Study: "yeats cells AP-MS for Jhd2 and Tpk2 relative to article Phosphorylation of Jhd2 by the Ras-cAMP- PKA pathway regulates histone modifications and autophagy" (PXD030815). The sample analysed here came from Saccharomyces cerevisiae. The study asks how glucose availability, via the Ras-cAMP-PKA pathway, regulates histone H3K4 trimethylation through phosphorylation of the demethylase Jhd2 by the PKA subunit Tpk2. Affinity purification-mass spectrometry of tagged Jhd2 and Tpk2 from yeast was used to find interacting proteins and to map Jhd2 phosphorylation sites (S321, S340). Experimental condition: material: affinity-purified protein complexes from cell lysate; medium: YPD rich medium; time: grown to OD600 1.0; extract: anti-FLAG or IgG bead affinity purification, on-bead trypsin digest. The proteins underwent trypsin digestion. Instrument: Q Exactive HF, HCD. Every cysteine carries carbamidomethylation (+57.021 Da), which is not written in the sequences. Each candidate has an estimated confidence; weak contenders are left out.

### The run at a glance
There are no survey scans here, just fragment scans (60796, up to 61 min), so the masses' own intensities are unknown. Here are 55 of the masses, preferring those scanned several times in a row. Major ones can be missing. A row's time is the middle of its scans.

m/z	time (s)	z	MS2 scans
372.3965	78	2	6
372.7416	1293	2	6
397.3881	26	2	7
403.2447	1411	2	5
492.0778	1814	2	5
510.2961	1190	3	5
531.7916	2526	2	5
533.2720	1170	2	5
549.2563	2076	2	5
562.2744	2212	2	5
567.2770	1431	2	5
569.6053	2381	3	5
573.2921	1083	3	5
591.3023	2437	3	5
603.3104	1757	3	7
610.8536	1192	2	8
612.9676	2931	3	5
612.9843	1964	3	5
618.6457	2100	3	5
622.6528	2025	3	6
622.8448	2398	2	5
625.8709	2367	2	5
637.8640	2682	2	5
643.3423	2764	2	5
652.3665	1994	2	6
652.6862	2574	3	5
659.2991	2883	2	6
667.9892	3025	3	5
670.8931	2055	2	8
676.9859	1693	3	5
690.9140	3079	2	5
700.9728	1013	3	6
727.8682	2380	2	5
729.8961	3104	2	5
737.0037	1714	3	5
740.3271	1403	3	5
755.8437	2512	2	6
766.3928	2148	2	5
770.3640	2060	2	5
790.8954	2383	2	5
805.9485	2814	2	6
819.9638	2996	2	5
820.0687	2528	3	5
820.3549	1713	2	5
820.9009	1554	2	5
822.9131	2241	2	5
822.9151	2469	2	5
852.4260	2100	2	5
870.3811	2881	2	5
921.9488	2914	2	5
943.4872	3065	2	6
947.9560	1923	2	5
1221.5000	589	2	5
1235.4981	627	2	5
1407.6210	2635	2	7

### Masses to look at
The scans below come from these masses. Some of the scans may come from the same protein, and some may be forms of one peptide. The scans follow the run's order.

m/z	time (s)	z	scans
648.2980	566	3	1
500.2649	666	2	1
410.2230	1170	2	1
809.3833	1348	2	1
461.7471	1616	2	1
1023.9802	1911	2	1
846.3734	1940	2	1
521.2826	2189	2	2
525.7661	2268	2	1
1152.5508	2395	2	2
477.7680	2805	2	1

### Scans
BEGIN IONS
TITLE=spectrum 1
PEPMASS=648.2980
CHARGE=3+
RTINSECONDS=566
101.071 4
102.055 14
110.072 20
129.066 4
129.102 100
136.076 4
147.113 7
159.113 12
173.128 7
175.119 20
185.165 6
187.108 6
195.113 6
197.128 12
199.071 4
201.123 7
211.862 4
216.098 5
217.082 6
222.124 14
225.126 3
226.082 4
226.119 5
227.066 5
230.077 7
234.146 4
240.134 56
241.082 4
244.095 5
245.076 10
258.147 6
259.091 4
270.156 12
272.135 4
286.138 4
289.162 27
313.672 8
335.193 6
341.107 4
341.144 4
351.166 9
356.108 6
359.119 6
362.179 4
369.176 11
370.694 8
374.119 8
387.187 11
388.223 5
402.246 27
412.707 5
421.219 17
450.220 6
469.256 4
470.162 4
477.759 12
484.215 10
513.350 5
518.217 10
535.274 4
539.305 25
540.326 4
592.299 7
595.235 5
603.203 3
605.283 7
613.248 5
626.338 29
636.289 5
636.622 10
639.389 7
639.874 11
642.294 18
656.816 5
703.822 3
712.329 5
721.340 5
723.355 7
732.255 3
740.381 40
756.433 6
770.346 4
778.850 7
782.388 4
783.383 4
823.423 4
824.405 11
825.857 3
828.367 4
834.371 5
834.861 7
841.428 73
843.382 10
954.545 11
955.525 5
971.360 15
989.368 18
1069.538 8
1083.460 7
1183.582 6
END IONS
Match: EKEDEENDITNSHINR 99%
From: Kinetochore protein SLK19 (SLK19, Q08581)
Peak annotations: 175.119 y1 | 289.162 y2 | 402.246 y3 | 539.305 y4 | 270.156 y4²⁺ | 626.338 y5 | 313.672 y5²⁺ | 740.381 y6 | 370.694 y6²⁺ | 841.428 y7 | 421.219 y7²⁺ | 477.759 y8²⁺ | 1069.538 y9 | 535.274 y9²⁺ | 1183.582 y10 | 592.299 y10²⁺ | 656.816 y11²⁺ | 721.340 y12²⁺ | 778.850 y13²⁺ | 605.283 y15³⁺ | 258.147 b2 | 387.187 b3 | 989.368 b8 | 272.135 y2-NH3 | 723.355 y6-NH3 | 362.179 y6-NH3²⁺ | 823.423 y7-H2O | 824.405 y7-NH3 | 412.707 y7-NH3²⁺ | 712.329 y12-H2O²⁺ | 834.371 y14-H2O²⁺ | 834.861 y14-NH3²⁺ | 240.134 b2-H2O | 369.176 b3-H2O | 613.248 b5-H2O | 971.360 b8-H2O | 102.055 a1 | 642.294 p-H2O³⁺ | 216.098 int TN | 217.082 int ED-CO | 226.082 int EN-H2O | 227.066 int ED-H2O | 230.077 int ND | 241.082 int EE-H2O | 244.095 int EN | 245.076 int ED | 259.091 int EE | 341.107 int END-H2O | 356.108 int EDE-H2O | 359.119 int END | 374.119 int EDE | 110.072 imm. H

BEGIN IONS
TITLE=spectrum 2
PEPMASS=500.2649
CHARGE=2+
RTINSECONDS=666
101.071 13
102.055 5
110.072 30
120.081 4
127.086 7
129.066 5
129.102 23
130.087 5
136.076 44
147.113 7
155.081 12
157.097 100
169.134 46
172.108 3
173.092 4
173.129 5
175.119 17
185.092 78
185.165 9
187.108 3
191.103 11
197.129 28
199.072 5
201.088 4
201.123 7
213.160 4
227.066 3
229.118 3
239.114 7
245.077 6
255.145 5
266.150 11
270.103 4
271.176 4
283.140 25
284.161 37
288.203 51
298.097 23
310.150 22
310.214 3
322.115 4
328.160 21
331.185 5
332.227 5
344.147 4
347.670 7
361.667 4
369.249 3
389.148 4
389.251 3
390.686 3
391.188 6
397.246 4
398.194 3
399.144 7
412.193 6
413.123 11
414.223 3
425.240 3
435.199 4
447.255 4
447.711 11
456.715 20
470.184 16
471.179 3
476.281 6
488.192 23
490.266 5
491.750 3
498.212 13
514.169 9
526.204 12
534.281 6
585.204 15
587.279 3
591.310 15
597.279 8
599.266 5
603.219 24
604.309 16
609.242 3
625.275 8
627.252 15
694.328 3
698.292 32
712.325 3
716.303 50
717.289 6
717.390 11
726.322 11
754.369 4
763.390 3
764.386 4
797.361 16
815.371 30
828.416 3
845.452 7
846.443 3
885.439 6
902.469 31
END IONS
Match: PGQLNSDLR 99%
From: Tubulin beta chain (TUB2, P02557)
Peak annotations: 175.119 y1 | 288.203 y2 | 490.266 y4 | 604.309 y5 | 717.390 y6 | 845.452 y7 | 902.469 y8 | 155.081 b2 | 283.140 b3 | 712.325 b7 | 271.176 y2-NH3 | 587.279 y5-NH3 | 828.416 y7-NH3 | 414.223 y7-H2O²⁺ | 885.439 y8-NH3 | 127.086 a2 | 255.145 a3 | 491.750 p-NH3²⁺ | 101.071 imm. Q

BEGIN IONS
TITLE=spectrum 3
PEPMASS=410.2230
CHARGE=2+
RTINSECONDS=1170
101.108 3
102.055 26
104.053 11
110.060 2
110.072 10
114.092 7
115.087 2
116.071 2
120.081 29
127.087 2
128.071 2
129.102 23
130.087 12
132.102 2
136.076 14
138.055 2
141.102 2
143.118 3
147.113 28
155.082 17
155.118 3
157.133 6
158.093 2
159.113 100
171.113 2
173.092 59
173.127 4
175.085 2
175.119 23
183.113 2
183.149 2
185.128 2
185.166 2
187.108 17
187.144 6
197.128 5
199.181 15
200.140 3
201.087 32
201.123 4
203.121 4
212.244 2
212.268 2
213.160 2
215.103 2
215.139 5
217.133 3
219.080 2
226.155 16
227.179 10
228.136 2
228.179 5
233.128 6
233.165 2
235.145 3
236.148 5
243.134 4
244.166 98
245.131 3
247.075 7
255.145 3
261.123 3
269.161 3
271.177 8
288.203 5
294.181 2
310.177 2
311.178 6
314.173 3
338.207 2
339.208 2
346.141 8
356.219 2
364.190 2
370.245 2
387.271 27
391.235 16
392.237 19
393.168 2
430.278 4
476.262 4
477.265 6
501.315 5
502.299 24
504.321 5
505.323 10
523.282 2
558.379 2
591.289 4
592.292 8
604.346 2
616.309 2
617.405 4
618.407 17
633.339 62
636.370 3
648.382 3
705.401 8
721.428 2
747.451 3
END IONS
Match: SVMDVIR 98%
From: Tubulin beta chain (TUB2, P02557)
Peak annotations: 175.119 y1 | 288.203 y2 | 387.271 y3 | 502.299 y4 | 633.339 y5 | 187.108 b2 | 158.093 y1-NH3 | 271.177 y2-NH3 | 370.245 y3-NH3 | 616.309 y5-NH3 | 159.113 a2 | 346.141 int VMD | 104.053 imm. M

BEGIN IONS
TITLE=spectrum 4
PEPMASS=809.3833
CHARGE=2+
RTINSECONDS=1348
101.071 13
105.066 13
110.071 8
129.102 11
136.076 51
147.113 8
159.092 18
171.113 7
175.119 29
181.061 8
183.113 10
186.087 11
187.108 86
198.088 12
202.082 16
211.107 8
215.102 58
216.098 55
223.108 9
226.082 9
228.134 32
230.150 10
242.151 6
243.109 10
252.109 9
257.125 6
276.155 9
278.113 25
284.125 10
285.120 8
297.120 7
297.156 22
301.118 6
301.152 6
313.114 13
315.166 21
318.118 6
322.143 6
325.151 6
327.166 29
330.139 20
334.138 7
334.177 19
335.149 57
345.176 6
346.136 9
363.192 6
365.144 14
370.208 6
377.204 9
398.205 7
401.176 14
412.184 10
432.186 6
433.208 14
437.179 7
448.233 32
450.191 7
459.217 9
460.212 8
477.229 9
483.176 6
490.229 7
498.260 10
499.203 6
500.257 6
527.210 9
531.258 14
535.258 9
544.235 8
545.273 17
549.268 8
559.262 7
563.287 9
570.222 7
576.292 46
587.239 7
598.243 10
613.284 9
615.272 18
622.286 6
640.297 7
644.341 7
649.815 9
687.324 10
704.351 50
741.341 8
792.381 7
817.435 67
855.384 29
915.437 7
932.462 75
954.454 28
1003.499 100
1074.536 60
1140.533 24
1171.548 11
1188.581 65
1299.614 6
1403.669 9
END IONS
Match: DVSQNAADLQQICR 99%
From: Large ribosomal subunit protein uL6A (RPL9A, P05738) (or a close relative)
Peak annotations: 175.119 y1 | 335.149 y2 | 448.233 y3 | 576.292 y4 | 704.351 y5 | 817.435 y6 | 932.462 y7 | 1003.499 y8 | 1074.536 y9 | 1188.581 y10 | 1403.669 y12 | 215.102 b2 | 544.235 b5 | 615.272 b6 | 559.262 y4-NH3 | 687.324 y5-NH3 | 915.437 y7-NH3 | 1171.548 y10-NH3 | 1299.614 y11-NH3 | 649.815 y11-H2O²⁺ | 284.125 b3-H2O | 412.184 b4-H2O | 527.210 b5-NH3 | 598.243 b6-NH3 | 187.108 a2 | 186.087 int NA | 198.088 int SQ-H2O | 216.098 int SQ | 242.151 int LQ | 243.109 int QN | 257.125 int QQ | 297.156 int VSQ-H2O | 315.166 int VSQ | 330.139 int SQN | 370.208 int LQQ | 401.176 int SQNA | 101.071 imm. Q

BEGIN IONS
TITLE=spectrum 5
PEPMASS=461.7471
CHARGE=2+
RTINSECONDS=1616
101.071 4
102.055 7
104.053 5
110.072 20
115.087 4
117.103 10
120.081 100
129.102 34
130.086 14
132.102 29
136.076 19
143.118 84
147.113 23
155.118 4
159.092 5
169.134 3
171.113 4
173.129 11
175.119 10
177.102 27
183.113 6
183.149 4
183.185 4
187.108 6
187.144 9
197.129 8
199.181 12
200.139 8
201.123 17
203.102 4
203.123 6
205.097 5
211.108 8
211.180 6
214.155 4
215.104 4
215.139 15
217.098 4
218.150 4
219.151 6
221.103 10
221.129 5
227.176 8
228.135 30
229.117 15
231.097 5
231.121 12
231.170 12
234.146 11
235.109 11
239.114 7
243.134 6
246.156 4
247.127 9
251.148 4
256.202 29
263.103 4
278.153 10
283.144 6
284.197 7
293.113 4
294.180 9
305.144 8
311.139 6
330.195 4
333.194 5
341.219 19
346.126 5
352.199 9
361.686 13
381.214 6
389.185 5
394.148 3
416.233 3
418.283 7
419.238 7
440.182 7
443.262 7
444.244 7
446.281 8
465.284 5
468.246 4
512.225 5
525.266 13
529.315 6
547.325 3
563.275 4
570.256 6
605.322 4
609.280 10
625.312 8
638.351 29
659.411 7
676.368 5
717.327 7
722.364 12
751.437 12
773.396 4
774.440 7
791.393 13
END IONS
Match: KGFITEDL 65%
From: Large ribosomal subunit protein uL6A (RPL9A, P05738), if the peptide is right
Peak annotations: 132.102 y1 | 247.127 y2 | 333.194 b3 | 446.281 b4 | 547.325 b5 | 676.368 b6 | 791.393 b7 | 229.117 y2-H2O | 529.315 b5-H2O | 773.396 b7-H2O | 418.283 a4 | 102.055 imm. E | 120.081 imm. F

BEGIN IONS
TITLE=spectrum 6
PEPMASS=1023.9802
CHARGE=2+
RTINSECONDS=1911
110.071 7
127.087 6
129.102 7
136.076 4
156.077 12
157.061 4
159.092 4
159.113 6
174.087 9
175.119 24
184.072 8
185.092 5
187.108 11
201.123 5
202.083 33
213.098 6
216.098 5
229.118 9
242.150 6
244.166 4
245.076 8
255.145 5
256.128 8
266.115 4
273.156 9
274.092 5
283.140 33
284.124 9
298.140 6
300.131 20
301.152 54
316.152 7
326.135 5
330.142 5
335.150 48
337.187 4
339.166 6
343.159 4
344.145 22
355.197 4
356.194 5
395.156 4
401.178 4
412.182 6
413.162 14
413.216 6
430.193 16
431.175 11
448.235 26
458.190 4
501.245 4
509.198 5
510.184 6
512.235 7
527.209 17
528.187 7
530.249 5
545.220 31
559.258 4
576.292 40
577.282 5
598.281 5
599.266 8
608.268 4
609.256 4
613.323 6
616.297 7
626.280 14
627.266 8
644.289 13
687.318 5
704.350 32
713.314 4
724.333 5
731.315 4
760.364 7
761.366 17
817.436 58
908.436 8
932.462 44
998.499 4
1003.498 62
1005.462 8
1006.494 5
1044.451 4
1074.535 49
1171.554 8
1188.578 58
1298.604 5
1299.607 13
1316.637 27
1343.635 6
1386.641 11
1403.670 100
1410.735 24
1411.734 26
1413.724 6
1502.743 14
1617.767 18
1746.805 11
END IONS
Compared with scan 4, the neutral mass is about 429.19 Da heavier. Shared peaks include scan 4's y4, y5, y6, y7, y8, y9, y10 and y12. Shifted by that mass: that scan's b2 to 644.289 (b6 here), b6 to 1044.451 (b10 here).
Match: NSVEDVSQNAADLQQICR 99%
From: Large ribosomal subunit protein uL6A (RPL9A, P05738) (or a close relative)
Peak annotations: 175.119 y1 | 335.150 y2 | 448.235 y3 | 576.292 y4 | 704.350 y5 | 817.436 y6 | 932.462 y7 | 1003.498 y8 | 1074.535 y9 | 1188.578 y10 | 1316.637 y11 | 1403.670 y12 | 1502.743 y13 | 1617.767 y14 | 1746.805 y15 | 202.083 b2 | 301.152 b3 | 430.193 b4 | 545.220 b5 | 644.289 b6 | 731.315 b7 | 1044.451 b10 | 687.318 y5-NH3 | 1171.554 y10-NH3 | 1299.607 y11-NH3 | 1386.641 y12-NH3 | 184.072 b2-H2O | 283.140 b3-H2O | 284.124 b3-NH3 | 412.182 b4-H2O | 413.162 b4-NH3 | 527.209 b5-H2O | 626.280 b6-H2O | 627.266 b6-NH3 | 713.314 b7-H2O | 174.087 a2 | 273.156 a3 | 616.297 a6 | 159.113 int SV-CO | 187.108 int SV | 201.123 int VE-CO | 216.098 int SQ | 229.118 int VE | 242.150 int LQ | 245.076 int ED | 298.140 int SVE-H2O | 316.152 int SVE | 326.135 int VED-H2O | 330.142 int SQN | 344.145 int VED | 401.178 int SQNA | 431.175 int SVED

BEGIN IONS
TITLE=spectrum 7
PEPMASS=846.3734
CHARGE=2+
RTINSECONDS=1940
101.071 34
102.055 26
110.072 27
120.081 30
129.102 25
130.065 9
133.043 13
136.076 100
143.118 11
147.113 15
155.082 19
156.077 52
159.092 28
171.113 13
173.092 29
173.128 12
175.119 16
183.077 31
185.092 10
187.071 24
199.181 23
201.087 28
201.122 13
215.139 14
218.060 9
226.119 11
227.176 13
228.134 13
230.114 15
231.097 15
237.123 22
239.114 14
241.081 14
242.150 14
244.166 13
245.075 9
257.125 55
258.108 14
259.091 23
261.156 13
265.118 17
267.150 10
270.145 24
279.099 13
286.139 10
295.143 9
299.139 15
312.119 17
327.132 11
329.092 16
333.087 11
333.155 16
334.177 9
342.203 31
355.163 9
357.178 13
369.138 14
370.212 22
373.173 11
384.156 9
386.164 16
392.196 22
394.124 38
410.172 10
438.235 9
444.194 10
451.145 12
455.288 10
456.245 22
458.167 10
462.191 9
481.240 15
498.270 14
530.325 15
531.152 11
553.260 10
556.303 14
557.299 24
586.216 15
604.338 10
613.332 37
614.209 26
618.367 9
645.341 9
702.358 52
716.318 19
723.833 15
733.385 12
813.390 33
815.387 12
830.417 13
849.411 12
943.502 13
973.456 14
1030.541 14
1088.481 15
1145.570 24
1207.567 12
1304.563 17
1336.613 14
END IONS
Match: EAEGCDSLQGFQITH 99%
From: Tubulin beta chain (TUB2, P02557)
Peak annotations: 156.077 y1 | 257.125 y2 | 370.212 y3 | 498.270 y4 | 645.341 y5 | 702.358 y6 | 830.417 y7 | 943.502 y8 | 1030.541 y9 | 1145.570 y10 | 201.087 b2 | 239.114 y2-H2O | 481.240 y4-NH3 | 813.390 y7-NH3 | 183.077 b2-H2O | 312.119 b3-H2O | 369.138 b4-H2O | 102.055 a1 | 173.092 a2 | 258.108 int AEG | 333.087 int GCD | 333.155 int QGF | 101.071 imm. Q | 110.072 imm. H | 120.081 imm. F | 133.043 imm. C(cam)

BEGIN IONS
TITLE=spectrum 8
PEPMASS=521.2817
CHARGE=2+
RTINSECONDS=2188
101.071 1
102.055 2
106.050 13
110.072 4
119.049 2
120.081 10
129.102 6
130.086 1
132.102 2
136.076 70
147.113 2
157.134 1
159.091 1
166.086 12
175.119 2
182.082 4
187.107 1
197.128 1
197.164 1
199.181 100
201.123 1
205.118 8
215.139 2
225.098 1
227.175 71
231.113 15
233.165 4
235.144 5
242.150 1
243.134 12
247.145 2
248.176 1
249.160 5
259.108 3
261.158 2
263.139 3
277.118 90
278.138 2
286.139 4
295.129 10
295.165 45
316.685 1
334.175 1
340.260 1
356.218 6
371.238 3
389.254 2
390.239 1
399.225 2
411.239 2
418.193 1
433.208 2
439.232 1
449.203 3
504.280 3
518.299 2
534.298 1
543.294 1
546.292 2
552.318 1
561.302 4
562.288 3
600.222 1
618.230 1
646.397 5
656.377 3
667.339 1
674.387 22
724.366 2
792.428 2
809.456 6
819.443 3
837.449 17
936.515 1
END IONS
Match: KFLDGIYVS 99%
From: Large ribosomal subunit protein uL6A (RPL9A, P05738) (or a close relative)
Peak annotations: 106.050 y1 | 205.118 y2 | 389.254 b3 | 504.280 b4 | 561.302 b5 | 674.387 b6 | 837.449 b7 | 936.515 b8 | 187.107 y2-H2O | 543.294 b5-H2O | 656.377 b6-H2O | 819.443 b7-H2O | 248.176 a2 | 809.456 a7 | 286.139 int LDG | 334.175 int GIY | 399.225 int LDGI | 433.208 int FLDG | 449.203 int DGIY | 120.081 imm. F | 136.076 imm. Y

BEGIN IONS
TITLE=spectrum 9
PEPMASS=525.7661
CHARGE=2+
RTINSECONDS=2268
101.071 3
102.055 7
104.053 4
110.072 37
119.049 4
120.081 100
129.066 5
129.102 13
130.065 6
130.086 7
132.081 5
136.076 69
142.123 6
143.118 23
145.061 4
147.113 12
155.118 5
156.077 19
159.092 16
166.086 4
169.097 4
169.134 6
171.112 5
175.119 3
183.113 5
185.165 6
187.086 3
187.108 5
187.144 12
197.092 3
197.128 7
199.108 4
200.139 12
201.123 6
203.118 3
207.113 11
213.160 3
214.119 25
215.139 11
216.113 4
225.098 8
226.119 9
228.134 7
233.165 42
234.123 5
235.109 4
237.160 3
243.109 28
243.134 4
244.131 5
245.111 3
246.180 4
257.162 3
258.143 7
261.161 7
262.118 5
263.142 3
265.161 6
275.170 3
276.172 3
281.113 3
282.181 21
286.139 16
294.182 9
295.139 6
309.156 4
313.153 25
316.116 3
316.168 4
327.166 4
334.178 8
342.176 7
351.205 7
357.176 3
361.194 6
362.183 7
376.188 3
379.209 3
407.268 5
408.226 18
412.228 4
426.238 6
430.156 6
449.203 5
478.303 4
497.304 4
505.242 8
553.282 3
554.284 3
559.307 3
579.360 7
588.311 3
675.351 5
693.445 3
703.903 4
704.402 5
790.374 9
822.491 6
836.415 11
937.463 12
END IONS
Match: FLDGIYVSH 75%
From: Large ribosomal subunit protein uL6A (RPL9A, P05738) (or a close relative), if the peptide is right
Peak annotations: 156.077 y1 | 243.109 y2 | 342.176 y3 | 505.242 y4 | 675.351 y6 | 790.374 y7 | 261.161 b2 | 376.188 b3 | 225.098 y2-H2O | 233.165 a2 | 286.139 int LDG | 334.178 int GIY | 449.203 int DGIY | 110.072 imm. H | 120.081 imm. F | 136.076 imm. Y

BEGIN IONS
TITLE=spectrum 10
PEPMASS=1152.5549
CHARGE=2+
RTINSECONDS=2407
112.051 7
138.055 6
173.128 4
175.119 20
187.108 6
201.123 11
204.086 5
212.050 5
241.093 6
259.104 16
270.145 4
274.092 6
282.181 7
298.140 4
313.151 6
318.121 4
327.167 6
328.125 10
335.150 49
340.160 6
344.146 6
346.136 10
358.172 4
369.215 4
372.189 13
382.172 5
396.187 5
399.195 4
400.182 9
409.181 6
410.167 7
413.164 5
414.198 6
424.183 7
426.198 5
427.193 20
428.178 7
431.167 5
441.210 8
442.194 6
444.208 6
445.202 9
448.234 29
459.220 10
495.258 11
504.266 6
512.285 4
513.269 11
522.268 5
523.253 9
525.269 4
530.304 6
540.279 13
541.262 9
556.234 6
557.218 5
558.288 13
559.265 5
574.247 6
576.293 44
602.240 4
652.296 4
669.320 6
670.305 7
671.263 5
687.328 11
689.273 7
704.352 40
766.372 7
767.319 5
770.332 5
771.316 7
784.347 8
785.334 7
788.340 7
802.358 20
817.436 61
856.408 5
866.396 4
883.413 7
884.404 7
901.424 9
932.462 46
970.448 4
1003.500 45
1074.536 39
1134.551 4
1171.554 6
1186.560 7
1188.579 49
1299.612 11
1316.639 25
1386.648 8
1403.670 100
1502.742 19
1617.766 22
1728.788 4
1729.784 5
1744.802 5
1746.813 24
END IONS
Relative to scan 6, this peptide measures about 257.15 Da heavier. Shared peaks include scan 6's y8, y9, y10, y11, y12, y13, y14 and y15. Shifted by that mass: that scan's b2 to 459.220 (b5 here), b3 to 558.288 (b6 here), b4 to 687.328 (b7 here), b5 to 802.358 (b8 here), b6 to 901.424 (b9 here).
Match: LSGNSVEDVSQNAADLQQICR 90%
From: Large ribosomal subunit protein uL6A (RPL9A, P05738) (or a close relative)
Peak annotations: 175.119 y1 | 335.150 y2 | 448.234 y3 | 576.293 y4 | 704.352 y5 | 817.436 y6 | 932.462 y7 | 1003.500 y8 | 1074.536 y9 | 1188.579 y10 | 1316.639 y11 | 1403.670 y12 | 1502.742 y13 | 1617.766 y14 | 1746.813 y15 | 201.123 b2 | 372.189 b4 | 459.220 b5 | 558.288 b6 | 687.328 b7 | 802.358 b8 | 901.424 b9 | 318.121 y2-NH3 | 559.265 y4-NH3 | 1171.554 y10-NH3 | 1299.612 y11-NH3 | 1386.648 y12-NH3 | 1729.784 y15-NH3 | 441.210 b5-H2O | 442.194 b5-NH3 | 540.279 b6-H2O | 541.262 b6-NH3 | 669.320 b7-H2O | 670.305 b7-NH3 | 784.347 b8-H2O | 785.334 b8-NH3 | 883.413 b9-H2O | 884.404 b9-NH3 | 970.448 b10-H2O | 173.128 a2 | 187.108 int SV | 241.093 int SGN-H2O | 259.104 int SGN | 344.146 int VED | 346.136 int SGNS | 358.172 int GNSV

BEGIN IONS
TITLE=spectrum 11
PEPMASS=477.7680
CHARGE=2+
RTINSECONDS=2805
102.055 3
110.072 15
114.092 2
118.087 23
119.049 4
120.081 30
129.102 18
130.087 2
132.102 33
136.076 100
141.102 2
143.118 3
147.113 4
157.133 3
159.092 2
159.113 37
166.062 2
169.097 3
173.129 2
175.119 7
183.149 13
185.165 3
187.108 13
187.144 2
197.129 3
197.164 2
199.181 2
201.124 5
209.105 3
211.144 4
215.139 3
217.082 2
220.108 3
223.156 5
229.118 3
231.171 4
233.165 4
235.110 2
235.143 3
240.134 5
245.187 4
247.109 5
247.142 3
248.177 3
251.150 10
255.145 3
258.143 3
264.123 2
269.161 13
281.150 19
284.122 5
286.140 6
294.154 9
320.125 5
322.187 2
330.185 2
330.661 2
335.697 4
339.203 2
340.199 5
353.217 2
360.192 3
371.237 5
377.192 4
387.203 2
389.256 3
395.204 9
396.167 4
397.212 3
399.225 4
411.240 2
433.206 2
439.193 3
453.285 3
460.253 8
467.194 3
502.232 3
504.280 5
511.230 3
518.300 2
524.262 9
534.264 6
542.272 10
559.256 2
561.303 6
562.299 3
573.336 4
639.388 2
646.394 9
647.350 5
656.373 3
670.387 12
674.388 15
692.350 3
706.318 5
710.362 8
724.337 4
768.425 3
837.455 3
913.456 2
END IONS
Compared with scan 8, the neutral mass is about 87.03 Da lighter. Shared peaks include scan 8's b3, b4, b5, b6 and b7. Moved by the same mass: scan 8's y2 to 118.087 (y1 here).
Match: KFLDGIYV 60%
From: Large ribosomal subunit protein uL6A (RPL9A, P05738) (or a close relative), if the peptide is right
Peak annotations: 118.087 y1 | 281.150 y2 | 389.256 b3 | 504.280 b4 | 561.303 b5 | 674.388 b6 | 837.455 b7 | 656.373 b6-H2O | 248.177 a2 | 646.394 a6 | 286.140 int LDG | 399.225 int LDGI | 433.206 int FLDG | 120.081 imm. F | 136.076 imm. Y

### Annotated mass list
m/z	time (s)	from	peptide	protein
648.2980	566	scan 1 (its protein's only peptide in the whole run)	EKEDEENDITNSHINR	SLK19 (rests on one peptide)
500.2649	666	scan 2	PGQLNSDLR	TUB2
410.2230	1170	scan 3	SVMDVIR	TUB2
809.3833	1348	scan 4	DVSQNAADLQQICR	RPL9A (or a close relative)
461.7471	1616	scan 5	KGFITEDL (uncertain)	RPL9A, if the peptide is right
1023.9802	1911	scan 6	NSVEDVSQNAADLQQICR	RPL9A (or a close relative)
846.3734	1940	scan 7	EAEGCDSLQGFQITH	TUB2
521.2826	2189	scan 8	KFLDGIYVS	RPL9A (or a close relative)
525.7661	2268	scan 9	FLDGIYVSH (uncertain)	RPL9A (or a close relative), if the peptide is right
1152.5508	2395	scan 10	LSGNSVEDVSQNAADLQQICR	RPL9A (or a close relative)
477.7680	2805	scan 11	KFLDGIYV (uncertain)	RPL9A (or a close relative), if the peptide is right

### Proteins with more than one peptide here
- Scans 2, 3 and 7: 3 peptides of Tubulin beta chain (TUB2, P02557). These scans cover residues 115-121, 123-137 and 243-251 of its 457 residues.
- Scans 4, 6, 8 and 10: 4 peptides of Large ribosomal subunit protein uL6A (RPL9A, P05738). These scans cover residues 146-166 and 174-182 of its 191 residues. Each could also come from a close relative. Scans 5, 9 and 11 may belong here too.